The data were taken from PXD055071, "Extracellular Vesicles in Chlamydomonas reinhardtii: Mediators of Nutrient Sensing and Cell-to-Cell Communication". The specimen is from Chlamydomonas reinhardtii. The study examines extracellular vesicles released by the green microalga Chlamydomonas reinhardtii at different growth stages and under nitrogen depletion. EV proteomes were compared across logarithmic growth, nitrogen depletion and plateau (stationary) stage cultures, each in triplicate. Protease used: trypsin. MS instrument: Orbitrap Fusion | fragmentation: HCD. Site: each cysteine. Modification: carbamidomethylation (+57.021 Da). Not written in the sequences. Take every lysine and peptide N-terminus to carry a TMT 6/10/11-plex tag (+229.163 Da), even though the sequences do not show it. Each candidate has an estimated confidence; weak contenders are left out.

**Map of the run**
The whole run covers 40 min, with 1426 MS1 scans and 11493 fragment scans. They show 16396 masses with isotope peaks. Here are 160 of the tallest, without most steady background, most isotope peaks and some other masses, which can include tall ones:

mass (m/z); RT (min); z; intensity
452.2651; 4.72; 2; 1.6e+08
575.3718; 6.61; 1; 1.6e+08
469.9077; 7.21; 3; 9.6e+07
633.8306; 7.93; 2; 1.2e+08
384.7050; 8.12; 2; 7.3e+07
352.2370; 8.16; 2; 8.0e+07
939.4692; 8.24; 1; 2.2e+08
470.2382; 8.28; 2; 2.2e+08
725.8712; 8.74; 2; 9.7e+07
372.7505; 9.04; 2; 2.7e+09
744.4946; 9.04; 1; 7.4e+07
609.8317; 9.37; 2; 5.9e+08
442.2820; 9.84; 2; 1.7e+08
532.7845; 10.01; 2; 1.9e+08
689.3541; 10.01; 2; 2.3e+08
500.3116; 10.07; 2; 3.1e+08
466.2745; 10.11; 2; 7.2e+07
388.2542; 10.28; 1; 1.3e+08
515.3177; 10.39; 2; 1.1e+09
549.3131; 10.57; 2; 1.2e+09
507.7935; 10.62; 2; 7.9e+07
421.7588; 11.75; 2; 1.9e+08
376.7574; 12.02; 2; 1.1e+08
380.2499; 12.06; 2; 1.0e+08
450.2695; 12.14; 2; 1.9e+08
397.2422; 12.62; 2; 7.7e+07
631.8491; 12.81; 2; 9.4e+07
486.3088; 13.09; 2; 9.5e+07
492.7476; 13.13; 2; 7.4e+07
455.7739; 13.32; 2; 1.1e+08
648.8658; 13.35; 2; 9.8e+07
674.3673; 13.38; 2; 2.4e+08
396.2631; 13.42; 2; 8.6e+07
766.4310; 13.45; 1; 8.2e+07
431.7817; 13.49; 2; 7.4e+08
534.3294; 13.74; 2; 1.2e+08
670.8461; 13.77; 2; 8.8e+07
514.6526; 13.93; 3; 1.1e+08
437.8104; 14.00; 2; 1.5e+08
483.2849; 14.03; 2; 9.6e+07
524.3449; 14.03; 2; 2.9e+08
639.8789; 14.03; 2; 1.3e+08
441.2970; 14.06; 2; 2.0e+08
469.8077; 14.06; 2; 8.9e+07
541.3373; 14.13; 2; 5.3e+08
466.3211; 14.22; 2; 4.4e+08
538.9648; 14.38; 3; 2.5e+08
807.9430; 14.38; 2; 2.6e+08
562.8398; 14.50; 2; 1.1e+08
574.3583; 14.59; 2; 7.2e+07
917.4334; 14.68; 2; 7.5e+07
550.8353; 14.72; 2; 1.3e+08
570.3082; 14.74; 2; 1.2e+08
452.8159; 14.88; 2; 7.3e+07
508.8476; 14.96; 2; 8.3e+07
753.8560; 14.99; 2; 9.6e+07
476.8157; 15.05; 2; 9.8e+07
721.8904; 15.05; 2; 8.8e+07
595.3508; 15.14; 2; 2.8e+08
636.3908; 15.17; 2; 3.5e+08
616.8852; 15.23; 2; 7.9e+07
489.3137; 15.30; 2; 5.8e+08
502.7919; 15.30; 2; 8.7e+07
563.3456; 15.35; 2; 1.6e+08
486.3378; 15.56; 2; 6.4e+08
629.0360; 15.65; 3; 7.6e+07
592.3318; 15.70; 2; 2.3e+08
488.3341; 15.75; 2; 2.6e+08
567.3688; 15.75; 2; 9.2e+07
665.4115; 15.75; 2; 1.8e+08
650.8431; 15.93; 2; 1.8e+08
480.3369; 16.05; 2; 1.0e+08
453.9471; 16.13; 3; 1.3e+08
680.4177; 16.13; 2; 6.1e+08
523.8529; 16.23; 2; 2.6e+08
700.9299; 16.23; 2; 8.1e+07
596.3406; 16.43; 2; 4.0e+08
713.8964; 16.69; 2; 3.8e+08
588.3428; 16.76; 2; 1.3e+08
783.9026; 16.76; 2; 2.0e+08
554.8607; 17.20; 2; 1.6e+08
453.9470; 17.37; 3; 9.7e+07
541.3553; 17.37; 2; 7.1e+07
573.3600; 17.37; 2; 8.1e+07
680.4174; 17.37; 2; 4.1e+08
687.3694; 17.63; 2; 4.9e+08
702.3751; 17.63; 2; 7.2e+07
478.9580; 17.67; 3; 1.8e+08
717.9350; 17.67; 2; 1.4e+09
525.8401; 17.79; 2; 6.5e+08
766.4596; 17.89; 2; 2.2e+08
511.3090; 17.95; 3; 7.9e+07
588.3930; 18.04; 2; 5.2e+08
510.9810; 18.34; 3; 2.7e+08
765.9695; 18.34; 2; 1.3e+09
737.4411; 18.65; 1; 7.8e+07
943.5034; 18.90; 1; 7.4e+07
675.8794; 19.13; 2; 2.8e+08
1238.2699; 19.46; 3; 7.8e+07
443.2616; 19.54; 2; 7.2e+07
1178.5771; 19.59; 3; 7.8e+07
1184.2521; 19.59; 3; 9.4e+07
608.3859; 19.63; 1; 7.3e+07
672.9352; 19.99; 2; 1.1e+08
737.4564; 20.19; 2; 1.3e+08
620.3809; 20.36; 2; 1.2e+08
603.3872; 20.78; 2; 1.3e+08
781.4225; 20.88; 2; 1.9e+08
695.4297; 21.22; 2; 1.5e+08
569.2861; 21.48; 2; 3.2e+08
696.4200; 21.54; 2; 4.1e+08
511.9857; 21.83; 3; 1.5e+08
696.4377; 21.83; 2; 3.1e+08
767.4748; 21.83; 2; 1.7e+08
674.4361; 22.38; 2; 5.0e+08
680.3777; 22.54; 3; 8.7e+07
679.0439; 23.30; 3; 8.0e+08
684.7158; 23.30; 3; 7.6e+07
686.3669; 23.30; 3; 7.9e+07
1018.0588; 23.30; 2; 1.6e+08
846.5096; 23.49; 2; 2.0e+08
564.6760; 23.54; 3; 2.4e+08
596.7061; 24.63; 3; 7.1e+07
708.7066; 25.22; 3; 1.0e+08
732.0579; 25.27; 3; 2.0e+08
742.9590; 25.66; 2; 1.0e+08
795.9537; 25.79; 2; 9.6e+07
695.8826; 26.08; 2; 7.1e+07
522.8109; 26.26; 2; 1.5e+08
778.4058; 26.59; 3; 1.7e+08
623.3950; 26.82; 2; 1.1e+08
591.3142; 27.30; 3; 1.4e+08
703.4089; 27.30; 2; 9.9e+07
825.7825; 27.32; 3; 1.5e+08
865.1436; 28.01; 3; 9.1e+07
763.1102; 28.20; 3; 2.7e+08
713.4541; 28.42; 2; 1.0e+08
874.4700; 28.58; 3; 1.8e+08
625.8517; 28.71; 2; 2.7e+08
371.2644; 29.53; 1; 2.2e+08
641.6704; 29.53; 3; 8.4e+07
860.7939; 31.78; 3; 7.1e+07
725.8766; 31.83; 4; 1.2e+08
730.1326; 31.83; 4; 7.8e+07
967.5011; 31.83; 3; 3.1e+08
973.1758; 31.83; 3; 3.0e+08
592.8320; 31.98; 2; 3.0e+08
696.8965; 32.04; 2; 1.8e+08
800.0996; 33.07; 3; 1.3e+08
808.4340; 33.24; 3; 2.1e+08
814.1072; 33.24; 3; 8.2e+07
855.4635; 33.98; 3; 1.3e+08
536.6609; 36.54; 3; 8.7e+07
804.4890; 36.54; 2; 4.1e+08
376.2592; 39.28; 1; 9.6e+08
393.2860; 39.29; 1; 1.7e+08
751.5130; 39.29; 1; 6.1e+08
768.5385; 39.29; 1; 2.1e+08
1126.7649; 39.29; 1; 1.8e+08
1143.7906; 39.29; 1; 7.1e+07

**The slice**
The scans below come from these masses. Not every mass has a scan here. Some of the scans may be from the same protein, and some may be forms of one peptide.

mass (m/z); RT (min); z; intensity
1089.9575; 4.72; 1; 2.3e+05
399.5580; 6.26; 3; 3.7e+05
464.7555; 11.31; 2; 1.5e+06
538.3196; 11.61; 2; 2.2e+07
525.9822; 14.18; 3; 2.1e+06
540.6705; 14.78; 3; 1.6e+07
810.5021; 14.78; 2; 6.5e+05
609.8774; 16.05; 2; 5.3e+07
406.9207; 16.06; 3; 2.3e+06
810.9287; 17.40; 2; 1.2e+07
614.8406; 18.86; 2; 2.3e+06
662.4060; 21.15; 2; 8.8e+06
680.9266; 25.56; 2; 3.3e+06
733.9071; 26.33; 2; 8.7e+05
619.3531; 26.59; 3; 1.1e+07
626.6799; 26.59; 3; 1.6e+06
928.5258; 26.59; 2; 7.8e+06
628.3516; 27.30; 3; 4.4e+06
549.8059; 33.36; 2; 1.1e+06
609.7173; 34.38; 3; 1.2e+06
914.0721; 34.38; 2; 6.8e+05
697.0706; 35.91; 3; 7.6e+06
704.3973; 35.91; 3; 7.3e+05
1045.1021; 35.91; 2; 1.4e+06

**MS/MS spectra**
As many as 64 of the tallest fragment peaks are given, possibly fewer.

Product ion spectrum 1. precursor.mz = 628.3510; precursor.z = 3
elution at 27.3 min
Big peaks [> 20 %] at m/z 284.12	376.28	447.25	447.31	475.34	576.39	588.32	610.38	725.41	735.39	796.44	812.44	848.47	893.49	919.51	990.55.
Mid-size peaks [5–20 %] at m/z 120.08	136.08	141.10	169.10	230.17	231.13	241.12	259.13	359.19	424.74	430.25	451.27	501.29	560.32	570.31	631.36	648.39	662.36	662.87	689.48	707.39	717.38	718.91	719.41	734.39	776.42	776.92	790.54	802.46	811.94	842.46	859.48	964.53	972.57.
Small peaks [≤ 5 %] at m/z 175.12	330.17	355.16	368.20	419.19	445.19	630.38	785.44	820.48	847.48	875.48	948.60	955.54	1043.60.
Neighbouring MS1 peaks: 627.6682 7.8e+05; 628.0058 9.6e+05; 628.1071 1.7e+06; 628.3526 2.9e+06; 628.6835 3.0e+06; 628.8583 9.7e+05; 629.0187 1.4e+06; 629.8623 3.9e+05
Interpreted peaks:
ion	m/z
y1	376.28
y2	447.31
y3	610.38
y4	725.41
y5	796.44
y6	893.49
y6++	447.25
y7	964.53
b2	430.25
b3	501.29
b4	588.32
b5	735.39
b6	848.47
b7	919.51
b8	990.55
y4-H2O	707.39
y6-H2O	875.48
b4-H2O	570.31
b5-H2O	717.38
a4	560.32
a6	820.48
internal AP-CO	141.10
internal AP	169.10
internal PAD	284.12
internal APAD	355.16
imm F	120.08
imm Y	136.08
whole tag	230.17
Candidates, best first: {"EAASFLAAPADYAK": "very high, 99%"}

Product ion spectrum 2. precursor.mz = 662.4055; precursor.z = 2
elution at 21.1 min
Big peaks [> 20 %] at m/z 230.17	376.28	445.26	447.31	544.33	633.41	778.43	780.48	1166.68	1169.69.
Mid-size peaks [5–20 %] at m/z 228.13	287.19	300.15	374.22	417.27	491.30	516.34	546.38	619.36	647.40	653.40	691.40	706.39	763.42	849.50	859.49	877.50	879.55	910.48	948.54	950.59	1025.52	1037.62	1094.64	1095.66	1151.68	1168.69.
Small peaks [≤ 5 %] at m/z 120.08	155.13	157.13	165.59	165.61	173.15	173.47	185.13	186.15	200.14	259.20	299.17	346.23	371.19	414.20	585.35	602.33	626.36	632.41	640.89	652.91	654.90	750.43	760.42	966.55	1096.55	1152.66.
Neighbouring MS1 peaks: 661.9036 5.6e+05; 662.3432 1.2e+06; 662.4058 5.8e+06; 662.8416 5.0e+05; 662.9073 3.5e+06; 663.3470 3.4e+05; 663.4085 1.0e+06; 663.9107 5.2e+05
Interpreted peaks:
ion	m/z
y1	376.28
y2	447.31
y3	546.38
y4	633.41
y5	780.48
y6	879.55
y7	950.59
y8	1037.62
b1	287.19
b2	374.22
b3	445.26
b4	544.33
b5	691.40
b6	778.43
b7	877.50
b8	948.54
b6-H2O	760.42
b7-H2O	859.49
a1	259.20
a2	346.23
a3	417.27
a4	516.34
a7	849.50
p-H2O++	653.40
imm F	120.08
whole tag	230.17
Candidates, best first: {"GSAVFSVAK": "very high, 99%"}

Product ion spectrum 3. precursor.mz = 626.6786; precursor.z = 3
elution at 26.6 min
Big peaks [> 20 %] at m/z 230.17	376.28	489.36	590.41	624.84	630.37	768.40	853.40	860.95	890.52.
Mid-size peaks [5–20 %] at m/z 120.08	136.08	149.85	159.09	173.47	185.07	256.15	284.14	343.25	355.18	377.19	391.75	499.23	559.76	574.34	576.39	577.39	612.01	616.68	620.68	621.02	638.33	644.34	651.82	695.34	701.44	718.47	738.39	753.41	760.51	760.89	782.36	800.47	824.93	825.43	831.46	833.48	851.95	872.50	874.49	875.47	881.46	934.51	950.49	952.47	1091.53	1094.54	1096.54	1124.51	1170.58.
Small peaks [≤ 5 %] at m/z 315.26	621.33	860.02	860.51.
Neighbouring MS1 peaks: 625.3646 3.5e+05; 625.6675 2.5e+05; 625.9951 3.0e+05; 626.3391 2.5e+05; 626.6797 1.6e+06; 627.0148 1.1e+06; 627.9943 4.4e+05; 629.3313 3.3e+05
Interpreted peaks:
ion	m/z
y1	376.28
y2	489.36
y3	576.39
y5	760.51
y9++	624.84
y12++	768.40
b1	343.25
b4	630.37
a1	315.26
p-H2O+++	620.68
imm Y	136.08
whole tag	230.17
p-H2O+++ iso1	621.02
Candidates, best first: {"LTADYSSEALSIK with a sodium ion in place of a proton (+21.982 Da) (unlocalised)": "high, 90%"}

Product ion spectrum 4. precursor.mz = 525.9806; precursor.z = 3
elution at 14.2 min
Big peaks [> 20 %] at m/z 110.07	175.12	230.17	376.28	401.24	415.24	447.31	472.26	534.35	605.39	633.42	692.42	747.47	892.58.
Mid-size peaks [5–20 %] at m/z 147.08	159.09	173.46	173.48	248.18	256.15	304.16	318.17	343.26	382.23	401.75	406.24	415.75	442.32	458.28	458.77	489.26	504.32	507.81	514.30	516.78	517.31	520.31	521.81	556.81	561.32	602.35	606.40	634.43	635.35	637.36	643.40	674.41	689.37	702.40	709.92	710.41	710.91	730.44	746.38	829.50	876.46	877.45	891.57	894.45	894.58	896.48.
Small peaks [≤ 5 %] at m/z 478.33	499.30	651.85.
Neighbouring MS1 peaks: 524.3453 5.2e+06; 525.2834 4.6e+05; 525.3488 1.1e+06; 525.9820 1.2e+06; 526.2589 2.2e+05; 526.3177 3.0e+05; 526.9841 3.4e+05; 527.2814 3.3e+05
Interpreted peaks:
ion	m/z
y1	376.28
y2	447.31
y3	534.35
y4	633.42
y5	747.47
b1	343.26
b2	442.32
b3	605.39
b4	692.42
b5++	415.24
b6++	472.26
b7++	521.81
y5-NH3	730.44
b4-H2O	674.41
b5-H2O++	406.24
p-NH3+++	520.31
imm H	110.07
whole tag	230.17
Candidates, best first: {"LVYSHNVSAK": "very high, 99%"}

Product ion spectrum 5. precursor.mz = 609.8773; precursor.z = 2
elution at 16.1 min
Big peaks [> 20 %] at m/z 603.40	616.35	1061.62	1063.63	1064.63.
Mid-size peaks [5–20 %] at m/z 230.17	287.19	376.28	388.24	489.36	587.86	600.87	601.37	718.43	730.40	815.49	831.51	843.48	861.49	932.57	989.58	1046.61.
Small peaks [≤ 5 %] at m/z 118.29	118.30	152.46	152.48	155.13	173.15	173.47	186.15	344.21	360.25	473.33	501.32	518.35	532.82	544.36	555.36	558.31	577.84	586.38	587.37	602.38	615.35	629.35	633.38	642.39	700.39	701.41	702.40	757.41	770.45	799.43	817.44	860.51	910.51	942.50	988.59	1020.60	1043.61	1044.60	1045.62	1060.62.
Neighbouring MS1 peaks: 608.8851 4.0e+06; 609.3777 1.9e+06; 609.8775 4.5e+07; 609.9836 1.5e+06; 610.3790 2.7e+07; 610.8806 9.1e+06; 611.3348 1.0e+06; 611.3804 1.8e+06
Interpreted peaks:
ion	m/z
y1	376.28
y2	489.36
y3	603.40
y4	718.43
y5	831.51
y6	932.57
b1	287.19
b2	388.24
b3	501.32
b4	616.35
b5	730.40
b6	843.48
y3-NH3	586.38
y4-NH3	701.41
a2	360.25
a3	473.33
a5	702.40
a6	815.49
p-H2O++	600.87
p-NH3++	601.37
whole tag	230.17
Candidates, best first: {"GTLDNIK": "very high, 99%"}

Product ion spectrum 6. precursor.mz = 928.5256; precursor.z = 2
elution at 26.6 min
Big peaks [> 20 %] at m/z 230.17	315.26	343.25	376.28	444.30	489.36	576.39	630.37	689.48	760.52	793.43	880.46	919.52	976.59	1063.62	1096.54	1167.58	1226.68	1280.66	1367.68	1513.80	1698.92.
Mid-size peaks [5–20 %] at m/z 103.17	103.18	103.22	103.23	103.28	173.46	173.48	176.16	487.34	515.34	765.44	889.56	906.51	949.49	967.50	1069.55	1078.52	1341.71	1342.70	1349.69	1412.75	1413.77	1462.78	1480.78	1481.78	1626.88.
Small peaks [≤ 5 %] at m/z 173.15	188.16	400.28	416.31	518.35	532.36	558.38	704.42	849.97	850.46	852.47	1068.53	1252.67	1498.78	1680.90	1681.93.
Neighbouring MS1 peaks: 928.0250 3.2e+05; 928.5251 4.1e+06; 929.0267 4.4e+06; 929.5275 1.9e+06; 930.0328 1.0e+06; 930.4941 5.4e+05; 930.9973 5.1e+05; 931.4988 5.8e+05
Relative to scan 3, the neutral mass is about 21.98 Da lighter. The peaks in common include scan 3's b1, b4, y1, y2, y3 and y5.
Interpreted peaks:
ion	m/z
y1	376.28
y2	489.36
y3	576.39
y4	689.48
y5	760.52
y6	889.56
y7	976.59
y8	1063.62
y9	1226.68
y10	1341.71
y11	1412.75
y12	1513.80
b1	343.25
b2	444.30
b3	515.34
b4	630.37
b5	793.43
b6	880.46
b8	1096.54
b9	1167.58
b10	1280.66
b11	1367.68
b12	1480.78
y3-H2O	558.38
b7-H2O	949.49
b8-H2O	1078.52
b11-H2O	1349.69
b12-H2O	1462.78
a1	315.26
a2	416.31
a3	487.34
a5	765.44
a6	852.47
a10	1252.67
p-H2O++	919.52
whole tag	230.17
b12 iso1	1481.78
Candidates, best first: {"LTADYSSEALSIK": "very high, 99%"}

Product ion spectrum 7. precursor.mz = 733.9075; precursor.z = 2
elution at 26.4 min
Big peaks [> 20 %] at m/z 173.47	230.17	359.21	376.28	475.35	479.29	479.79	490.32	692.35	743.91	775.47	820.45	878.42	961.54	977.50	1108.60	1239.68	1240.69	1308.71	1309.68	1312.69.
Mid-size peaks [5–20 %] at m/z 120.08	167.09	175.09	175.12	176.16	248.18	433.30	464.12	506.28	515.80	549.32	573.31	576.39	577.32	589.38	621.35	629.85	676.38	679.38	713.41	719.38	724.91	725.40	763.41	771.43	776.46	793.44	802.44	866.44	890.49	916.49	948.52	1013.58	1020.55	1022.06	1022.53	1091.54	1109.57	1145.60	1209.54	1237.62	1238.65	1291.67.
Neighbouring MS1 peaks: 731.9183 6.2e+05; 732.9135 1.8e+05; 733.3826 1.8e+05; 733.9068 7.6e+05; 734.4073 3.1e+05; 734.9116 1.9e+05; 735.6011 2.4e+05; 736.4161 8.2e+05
Interpreted peaks:
ion	m/z
y1	376.28
y2	490.32
y3	589.38
y4	775.47
y5	890.49
y6	961.54
y7	1108.60
b1	359.21
b2	506.28
b3	577.32
b4	692.35
b5	878.42
b6	977.50
b7	1091.54
a3	549.32
p-H2O++	724.91
p-NH3++	725.40
imm F	120.08
whole tag	230.17
Candidates, best first: {"EFADWVNK": "very high, 99%"}

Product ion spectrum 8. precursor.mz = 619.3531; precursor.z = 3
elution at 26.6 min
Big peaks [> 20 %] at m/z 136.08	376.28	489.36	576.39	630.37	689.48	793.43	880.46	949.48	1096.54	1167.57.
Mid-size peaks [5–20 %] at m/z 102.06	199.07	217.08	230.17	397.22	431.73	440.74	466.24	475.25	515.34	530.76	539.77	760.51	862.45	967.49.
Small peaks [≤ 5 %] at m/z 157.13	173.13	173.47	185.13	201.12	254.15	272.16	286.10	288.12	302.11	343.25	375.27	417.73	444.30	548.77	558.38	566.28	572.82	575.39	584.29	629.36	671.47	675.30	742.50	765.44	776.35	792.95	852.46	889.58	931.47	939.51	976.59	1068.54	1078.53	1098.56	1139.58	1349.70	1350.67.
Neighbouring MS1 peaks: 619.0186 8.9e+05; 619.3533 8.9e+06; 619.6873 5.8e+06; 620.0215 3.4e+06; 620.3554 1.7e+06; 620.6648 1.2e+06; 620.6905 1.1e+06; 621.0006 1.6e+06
Same neutral mass as scan 6, in a different charge state and at about the same time. The peaks in common include scan 6's b8, b9, y1, y2, y3, y4, y5 and y7.
Interpreted peaks:
ion	m/z
y1	376.28
y2	489.36
y3	576.39
y4	689.48
y5	760.51
y7	976.59
b1	343.25
b2	444.30
b3	515.34
b4	630.37
b5	793.43
b6	880.46
b7	967.49
b8	1096.54
b9	1167.57
y3-H2O	558.38
y4-H2O	671.47
y5-H2O	742.50
b6-H2O	862.45
b7-H2O	949.48
b8-H2O	1078.53
a5	765.44
a6	852.46
a7	939.51
a8	1068.54
a9	1139.58
internal AL-CO	157.13
internal LS-CO	173.13
internal AL	185.13
internal SE-H2O	199.07
internal LS	201.12
internal SE	217.08
internal ALS-H2O	254.15
internal ALS	272.16
internal TAD	288.12
imm E	102.06
imm Y	136.08
whole tag	230.17
Candidates, best first: {"LTADYSSEALSIK": "very high, 99%"}

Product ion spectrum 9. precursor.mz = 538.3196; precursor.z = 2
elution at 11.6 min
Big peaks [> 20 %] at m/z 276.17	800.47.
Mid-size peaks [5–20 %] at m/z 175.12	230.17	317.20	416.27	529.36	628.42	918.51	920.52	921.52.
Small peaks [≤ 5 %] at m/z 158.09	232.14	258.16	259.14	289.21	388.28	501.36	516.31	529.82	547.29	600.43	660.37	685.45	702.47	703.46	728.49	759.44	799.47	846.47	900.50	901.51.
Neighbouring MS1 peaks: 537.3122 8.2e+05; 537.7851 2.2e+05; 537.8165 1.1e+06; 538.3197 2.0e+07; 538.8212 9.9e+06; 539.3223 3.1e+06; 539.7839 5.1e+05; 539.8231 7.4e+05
Interpreted peaks:
ion	m/z
y1	175.12
y2	276.17
y5	547.29
y6	660.37
y7	759.44
b1	317.20
b2	416.27
b3	529.36
b4	628.42
b5	685.45
b6	800.47
b7	901.51
y1-NH3	158.09
y2-H2O	258.16
y2-NH3	259.14
a1	289.21
a2	388.28
a3	501.36
a4	600.43
whole tag	230.17
Candidates, best first: {"SVIVGDTR": "very high, 99%"}

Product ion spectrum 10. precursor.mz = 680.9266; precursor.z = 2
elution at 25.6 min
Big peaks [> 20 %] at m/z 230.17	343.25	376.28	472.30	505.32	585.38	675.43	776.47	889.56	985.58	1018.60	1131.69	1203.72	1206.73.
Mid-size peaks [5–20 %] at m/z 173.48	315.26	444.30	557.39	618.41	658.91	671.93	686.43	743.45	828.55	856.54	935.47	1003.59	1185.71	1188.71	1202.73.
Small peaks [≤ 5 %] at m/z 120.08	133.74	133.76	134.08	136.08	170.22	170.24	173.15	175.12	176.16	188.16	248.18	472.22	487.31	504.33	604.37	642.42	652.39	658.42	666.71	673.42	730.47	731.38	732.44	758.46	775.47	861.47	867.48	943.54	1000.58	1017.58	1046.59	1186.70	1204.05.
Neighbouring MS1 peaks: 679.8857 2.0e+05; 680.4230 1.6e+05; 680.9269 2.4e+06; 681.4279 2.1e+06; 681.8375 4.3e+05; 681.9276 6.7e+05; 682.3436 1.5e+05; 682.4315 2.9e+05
Interpreted peaks:
ion	m/z
y1	376.28
y2	505.32
y3	618.41
y4	675.43
y5	776.47
y6	889.56
y7	1018.60
b1	343.25
b2	472.30
b3	585.38
b4	686.43
b5	743.45
b6	856.54
b7	985.58
y2-H2O	487.31
y5-H2O	758.46
y7-H2O	1000.58
a1	315.26
a2	444.30
a3	557.39
p-H2O++	671.93
whole tag	230.17
Candidates, best first: {"LEITGIEK": "very high, 98%"}

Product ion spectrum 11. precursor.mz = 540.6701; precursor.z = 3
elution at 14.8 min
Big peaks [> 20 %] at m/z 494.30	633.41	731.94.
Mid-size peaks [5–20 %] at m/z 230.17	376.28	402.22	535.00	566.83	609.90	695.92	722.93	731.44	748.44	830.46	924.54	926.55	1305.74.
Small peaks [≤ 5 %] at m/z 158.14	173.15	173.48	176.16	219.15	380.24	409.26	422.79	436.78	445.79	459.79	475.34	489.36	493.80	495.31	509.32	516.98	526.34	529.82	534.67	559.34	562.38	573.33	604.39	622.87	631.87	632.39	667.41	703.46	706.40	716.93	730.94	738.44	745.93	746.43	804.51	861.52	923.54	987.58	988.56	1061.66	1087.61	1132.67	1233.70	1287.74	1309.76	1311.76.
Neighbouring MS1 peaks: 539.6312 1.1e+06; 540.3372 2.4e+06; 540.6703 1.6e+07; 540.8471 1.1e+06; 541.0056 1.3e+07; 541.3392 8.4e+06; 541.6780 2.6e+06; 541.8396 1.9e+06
Interpreted peaks:
ion	m/z
y1	376.28
y2	475.34
y3	562.38
y4	633.41
y5	748.44
y6	861.52
y7++	609.90
y8++	667.41
b2	402.22
b3++	380.24
b4++	436.78
b5	987.58
b5++	494.30
b6++	529.82
b7++	573.33
b8++	622.87
whole tag	230.17
Candidates, best first: {"GDKLDASVK": "very high, 99%"}

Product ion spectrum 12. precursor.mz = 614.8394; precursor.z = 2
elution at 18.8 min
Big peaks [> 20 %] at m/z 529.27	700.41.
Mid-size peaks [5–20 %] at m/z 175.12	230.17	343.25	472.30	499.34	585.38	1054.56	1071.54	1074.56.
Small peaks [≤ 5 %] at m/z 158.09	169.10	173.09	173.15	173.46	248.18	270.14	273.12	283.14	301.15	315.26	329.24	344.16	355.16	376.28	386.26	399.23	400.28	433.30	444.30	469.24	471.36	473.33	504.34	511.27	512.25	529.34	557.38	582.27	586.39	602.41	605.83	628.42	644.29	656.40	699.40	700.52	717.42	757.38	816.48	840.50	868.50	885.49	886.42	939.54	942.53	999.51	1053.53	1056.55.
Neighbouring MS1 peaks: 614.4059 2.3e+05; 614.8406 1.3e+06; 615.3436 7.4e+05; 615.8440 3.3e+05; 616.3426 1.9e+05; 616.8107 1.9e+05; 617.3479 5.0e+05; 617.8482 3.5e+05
Interpreted peaks:
ion	m/z
y1	175.12
y5	529.27
y7	757.38
b1	343.25
b2	472.30
b3	585.38
b4	700.41
b6	868.50
b7	939.54
b8	1054.56
y1-NH3	158.09
y2-NH3	273.12
y3-NH3	344.16
y5-H2O	511.27
y5-NH3	512.25
a1	315.26
a2	444.30
a3	557.38
p-H2O++	605.83
internal PA	169.10
internal DPAA	355.16
whole tag	230.17
Candidates, best first: {"LELDPAADR": "high, 95%"}

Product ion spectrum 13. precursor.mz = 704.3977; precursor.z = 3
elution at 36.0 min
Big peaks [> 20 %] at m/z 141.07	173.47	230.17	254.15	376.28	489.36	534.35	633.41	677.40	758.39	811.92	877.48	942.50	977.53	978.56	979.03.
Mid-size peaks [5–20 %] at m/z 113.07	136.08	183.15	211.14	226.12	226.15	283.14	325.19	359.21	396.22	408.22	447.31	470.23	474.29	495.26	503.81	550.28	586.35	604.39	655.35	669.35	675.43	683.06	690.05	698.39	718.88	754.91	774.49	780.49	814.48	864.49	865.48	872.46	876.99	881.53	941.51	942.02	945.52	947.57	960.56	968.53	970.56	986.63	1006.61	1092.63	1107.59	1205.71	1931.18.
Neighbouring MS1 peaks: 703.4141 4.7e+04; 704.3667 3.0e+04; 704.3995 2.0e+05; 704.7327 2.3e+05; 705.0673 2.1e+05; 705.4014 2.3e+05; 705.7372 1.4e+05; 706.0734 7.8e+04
Interpreted peaks: nothing assigned
Candidates, best first: no confident match

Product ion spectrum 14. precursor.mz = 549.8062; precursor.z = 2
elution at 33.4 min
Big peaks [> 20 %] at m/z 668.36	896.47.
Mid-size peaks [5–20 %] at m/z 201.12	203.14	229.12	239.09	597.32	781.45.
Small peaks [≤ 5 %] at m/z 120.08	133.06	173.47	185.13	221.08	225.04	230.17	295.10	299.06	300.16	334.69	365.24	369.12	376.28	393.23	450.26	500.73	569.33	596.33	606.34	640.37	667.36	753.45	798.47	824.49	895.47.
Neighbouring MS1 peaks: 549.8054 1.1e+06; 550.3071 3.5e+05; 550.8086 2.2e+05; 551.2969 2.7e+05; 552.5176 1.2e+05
Interpreted peaks:
ion	m/z
y2	203.14
b1	393.23
b2	450.26
b3	597.32
b4	668.36
b5	781.45
b6	896.47
y2-H2O	185.13
y3-H2O	300.16
a1	365.24
a3	569.33
a4	640.37
a5	753.45
internal LD-CO	201.12
internal LD	229.12
imm F	120.08
whole tag	230.17
Candidates, best first: {"YGFALDLA": "very high, 98%"}

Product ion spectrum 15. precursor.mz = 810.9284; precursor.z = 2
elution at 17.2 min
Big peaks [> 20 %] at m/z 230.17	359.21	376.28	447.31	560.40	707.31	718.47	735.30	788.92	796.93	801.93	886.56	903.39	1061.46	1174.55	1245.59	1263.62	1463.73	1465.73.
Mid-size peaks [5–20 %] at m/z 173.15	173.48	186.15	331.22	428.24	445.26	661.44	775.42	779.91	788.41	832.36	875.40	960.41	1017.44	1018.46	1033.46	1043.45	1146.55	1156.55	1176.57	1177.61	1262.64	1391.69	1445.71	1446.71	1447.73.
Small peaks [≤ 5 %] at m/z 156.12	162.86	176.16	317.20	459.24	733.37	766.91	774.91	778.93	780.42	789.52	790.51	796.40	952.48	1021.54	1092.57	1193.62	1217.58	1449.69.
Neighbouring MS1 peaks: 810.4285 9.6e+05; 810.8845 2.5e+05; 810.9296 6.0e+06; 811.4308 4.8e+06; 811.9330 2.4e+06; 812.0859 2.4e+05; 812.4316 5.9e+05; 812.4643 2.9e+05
Interpreted peaks: nothing assigned
Candidates, best first: unidentified

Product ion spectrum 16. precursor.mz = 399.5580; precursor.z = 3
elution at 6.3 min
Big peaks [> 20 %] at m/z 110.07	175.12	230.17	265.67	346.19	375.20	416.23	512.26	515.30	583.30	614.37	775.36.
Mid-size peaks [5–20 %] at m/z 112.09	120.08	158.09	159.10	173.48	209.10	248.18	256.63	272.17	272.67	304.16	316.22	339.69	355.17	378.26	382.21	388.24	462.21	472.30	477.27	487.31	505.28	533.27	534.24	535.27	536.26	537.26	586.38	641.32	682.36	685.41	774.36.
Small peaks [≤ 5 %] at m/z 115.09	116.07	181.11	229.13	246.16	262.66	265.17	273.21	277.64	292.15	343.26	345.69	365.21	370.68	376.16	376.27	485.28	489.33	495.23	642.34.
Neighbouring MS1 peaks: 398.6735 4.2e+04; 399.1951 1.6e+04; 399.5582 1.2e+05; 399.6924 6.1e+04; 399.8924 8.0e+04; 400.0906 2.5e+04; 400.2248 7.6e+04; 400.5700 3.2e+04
Interpreted peaks:
ion	m/z
y1	175.12
y2	304.16
y3	375.20
y4	512.26
y4++	256.63
y5	583.30
y5++	292.15
y6	682.36
b2	416.23
b3	515.30
b4	614.37
b5	685.41
y1-NH3	158.09
y4-NH3	495.23
a2	388.24
a3	487.31
a4	586.38
internal AH-CO	181.11
internal AH	209.10
imm H	110.07
imm R-NH3	112.09
whole tag	230.17
Candidates, best first: {"GEVVAHAER": "very high, 99%"}

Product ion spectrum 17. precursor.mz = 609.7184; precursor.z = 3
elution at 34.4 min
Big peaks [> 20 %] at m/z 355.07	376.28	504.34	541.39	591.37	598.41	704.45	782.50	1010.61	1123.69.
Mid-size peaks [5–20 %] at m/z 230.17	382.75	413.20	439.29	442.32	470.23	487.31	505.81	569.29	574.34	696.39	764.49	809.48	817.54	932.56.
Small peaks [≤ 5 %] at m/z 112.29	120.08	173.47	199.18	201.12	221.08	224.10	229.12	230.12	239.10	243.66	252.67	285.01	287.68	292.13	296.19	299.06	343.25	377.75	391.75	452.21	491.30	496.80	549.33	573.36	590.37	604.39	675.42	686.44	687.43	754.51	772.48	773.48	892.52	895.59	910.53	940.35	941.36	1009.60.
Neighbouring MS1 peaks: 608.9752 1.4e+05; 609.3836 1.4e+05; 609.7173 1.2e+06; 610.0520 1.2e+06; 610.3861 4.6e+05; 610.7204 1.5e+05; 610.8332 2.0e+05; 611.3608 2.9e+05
Interpreted peaks:
ion	m/z
y1	376.28
y2	504.34
y2++	252.67
y3	591.37
y3++	296.19
y4	704.45
y5	817.54
y6	932.56
b1	343.25
b2	442.32
b3	541.39
b4	598.41
b6	782.50
b7	895.59
b8	1010.61
b9	1123.69
y2-NH3	487.31
y3-H2O	573.36
y3-NH3	574.34
y3-NH3++	287.68
y4-H2O	686.44
y4-NH3	687.43
b6-H2O	764.49
a6	754.51
internal SL	201.12
internal LD	229.12
internal PSLD	413.20
whole tag	230.17
Candidates, best first: {"LVVGPSLDLLSQK": "very high, 99%"}

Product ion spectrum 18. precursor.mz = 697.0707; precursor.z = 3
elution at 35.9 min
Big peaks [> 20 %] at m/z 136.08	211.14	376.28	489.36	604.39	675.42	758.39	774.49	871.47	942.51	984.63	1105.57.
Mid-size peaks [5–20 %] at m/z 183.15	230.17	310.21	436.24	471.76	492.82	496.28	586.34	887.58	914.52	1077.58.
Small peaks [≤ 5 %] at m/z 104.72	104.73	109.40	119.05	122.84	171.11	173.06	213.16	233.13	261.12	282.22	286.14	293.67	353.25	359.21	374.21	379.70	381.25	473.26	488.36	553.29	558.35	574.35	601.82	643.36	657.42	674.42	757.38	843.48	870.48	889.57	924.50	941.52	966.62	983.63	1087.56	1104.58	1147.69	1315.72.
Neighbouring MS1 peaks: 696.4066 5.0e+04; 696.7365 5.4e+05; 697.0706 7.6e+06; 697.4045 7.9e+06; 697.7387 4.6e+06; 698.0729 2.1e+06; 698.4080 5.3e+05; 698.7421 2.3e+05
Interpreted peaks:
ion	m/z
y1	376.28
y2	489.36
y3	604.39
y4	675.42
y5	774.49
y6	887.58
y7	984.63
y7++	492.82
y8	1147.69
y8++	574.35
b1	359.21
b3	473.26
b4	586.34
b5	643.36
b6	758.39
b7	871.47
b8	942.51
b9	1105.57
b11	1315.72
y4-H2O	657.42
y7-H2O	966.62
b8-H2O	924.50
b9-H2O	1087.56
a4	558.35
a7	843.48
a8	914.52
a9	1077.58
internal GL	171.11
internal GD	173.06
internal PL-CO	183.15
internal PL	211.14
internal LV	213.16
internal YP-CO	233.13
internal YP	261.12
internal LGD	286.14
internal PLV	310.21
internal YPL	374.21
internal PLVA	381.25
internal PLVAD	496.28
imm Y	136.08
whole tag	230.17
Candidates, best first: {"EGGLGDLAYPLVADLK": "very high, 99%"}

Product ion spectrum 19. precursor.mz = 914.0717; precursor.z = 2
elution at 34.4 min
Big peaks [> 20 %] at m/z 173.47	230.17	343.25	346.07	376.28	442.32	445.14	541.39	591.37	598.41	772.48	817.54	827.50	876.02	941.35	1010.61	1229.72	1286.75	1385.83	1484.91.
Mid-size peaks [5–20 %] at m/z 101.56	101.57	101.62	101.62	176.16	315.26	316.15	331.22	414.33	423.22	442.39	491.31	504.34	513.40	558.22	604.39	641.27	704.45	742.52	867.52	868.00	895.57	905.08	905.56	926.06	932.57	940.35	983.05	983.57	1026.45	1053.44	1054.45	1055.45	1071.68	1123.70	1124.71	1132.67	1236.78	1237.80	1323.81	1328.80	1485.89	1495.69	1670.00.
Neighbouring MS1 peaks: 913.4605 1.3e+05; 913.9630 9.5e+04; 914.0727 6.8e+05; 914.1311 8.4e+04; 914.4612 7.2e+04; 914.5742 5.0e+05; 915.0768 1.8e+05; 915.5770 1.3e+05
The same neutral mass as scan 17, in a different charge state and at about the same time. Recurring here: that scan's b8, b9, y1, y2, y3, y4, y5 and y6.
Interpreted peaks:
ion	m/z
y1	376.28
y2	504.34
y3	591.37
y4	704.45
y5	817.54
y6	932.57
y8	1132.67
y9	1229.72
y10	1286.75
y11	1385.83
y12	1484.91
b1	343.25
b2	442.32
b3	541.39
b4	598.41
b7	895.57
b8	1010.61
b9	1123.70
b10	1236.78
b11	1323.81
a1	315.26
a2	414.33
a3	513.40
p-H2O++	905.08
p-NH3++	905.56
internal SLD	316.15
whole tag	230.17
Candidates, best first: {"LVVGPSLDLLSQK": "very high, 99%"}

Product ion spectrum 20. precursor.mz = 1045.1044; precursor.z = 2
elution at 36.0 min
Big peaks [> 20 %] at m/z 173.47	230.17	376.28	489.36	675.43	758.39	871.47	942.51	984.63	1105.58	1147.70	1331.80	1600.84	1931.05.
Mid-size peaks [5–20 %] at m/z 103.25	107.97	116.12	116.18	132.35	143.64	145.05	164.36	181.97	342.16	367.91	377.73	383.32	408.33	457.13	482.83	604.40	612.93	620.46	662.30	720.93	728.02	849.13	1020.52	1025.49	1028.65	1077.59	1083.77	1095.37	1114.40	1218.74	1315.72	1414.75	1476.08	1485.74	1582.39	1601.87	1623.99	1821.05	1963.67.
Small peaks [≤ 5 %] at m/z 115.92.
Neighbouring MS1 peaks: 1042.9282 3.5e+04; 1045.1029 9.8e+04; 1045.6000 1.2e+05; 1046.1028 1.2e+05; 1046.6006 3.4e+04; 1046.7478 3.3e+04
The same neutral mass as scan 18, in a different charge state and at about the same time. Shared peaks include scan 18's b9, b11, y1, y2, y3, y4, y7 and y8.
Interpreted peaks:
ion	m/z
y1	376.28
y2	489.36
y3	604.40
y4	675.43
y7	984.63
y8	1147.70
y9	1218.74
y10	1331.80
b6	758.39
b7	871.47
b8	942.51
b9	1105.58
b11	1315.72
b12	1414.75
b14	1600.84
whole tag	230.17
Candidates, best first: {"EGGLGDLAYPLVADLK": "very high, 99%"}

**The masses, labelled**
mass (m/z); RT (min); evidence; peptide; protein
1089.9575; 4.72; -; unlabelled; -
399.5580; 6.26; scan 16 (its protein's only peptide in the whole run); GEVVAHAER; YbaK/aminoacyl-tRNA synthetase-associated domain-containing protein (A0A2K3D9I0) (rests on one peptide)
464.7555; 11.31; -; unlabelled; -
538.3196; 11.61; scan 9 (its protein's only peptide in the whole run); SVIVGDTR; 30S ribosomal protein S15 (A8HWZ8) (rests on one peptide)
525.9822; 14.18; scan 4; LVYSHNVSAK; Uncharacterized protein (A8HPF4)
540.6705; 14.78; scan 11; GDKLDASVK; Uncharacterized protein (A8HPF4)
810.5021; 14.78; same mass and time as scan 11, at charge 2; GDKLDASVK; Uncharacterized protein (A8HPF4)
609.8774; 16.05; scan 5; GTLDNIK; a variant or close relative of PSBO
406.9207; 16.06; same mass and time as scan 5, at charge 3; GTLDNIK; a variant or close relative of PSBO
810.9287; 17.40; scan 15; unlabelled; -
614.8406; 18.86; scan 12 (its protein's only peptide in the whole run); LELDPAADR; Vta1/callose synthase N-terminal domain-containing protein (A0A2K3DVA8) (rests on one peptide)
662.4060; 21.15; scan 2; GSAVFSVAK; PSBO
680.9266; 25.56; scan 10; LEITGIEK; YdbS-like PH domain-containing protein (A0A2K3DJ24)
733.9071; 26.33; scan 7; EFADWVNK; Uncharacterized protein (A8ISA5)
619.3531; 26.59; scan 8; LTADYSSEALSIK; Uncharacterized protein (A8HPF4)
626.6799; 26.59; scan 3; LTADYSSEALSIK, carrying a sodium ion in place of a proton (+21.982 Da) at an undetermined site; Uncharacterized protein (A8HPF4)
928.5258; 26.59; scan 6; LTADYSSEALSIK; Uncharacterized protein (A8HPF4)
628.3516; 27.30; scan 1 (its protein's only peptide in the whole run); EAASFLAAPADYAK; E1 ubiquitin-activating enzyme (A8J1C1) (rests on one peptide)
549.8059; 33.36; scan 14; YGFALDLA; Uncharacterized protein (A8HPF4)
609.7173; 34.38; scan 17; LVVGPSLDLLSQK; Uncharacterized protein (A8ISA5)
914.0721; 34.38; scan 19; LVVGPSLDLLSQK; Uncharacterized protein (A8ISA5)
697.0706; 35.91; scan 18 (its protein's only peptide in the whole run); EGGLGDLAYPLVADLK; thioredoxin peroxidase (rests on one peptide)
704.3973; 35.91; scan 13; unlabelled; -
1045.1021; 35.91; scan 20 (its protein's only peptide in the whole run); EGGLGDLAYPLVADLK; thioredoxin peroxidase (rests on one peptide)

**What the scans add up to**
- Scans 2 and 5: 2 peptides of Oxygen-evolving enhancer protein 1, chloroplastic (PSBO, P12853) or of its close relatives.
- Scans 3, 4, 6, 8, 11 and 14: 4 peptides of Uncharacterized protein (CHLRE_01g013700v5, A8HPF4). These scans cover residues 53-61, 113-125, 191-200 and 273-280 of its 280 residues.
- Scans 7, 17 and 19: 2 peptides of Uncharacterized protein (CHLRE_16g685400v5, A8ISA5). These scans cover residues 61-73 and 77-84 of its 355 residues.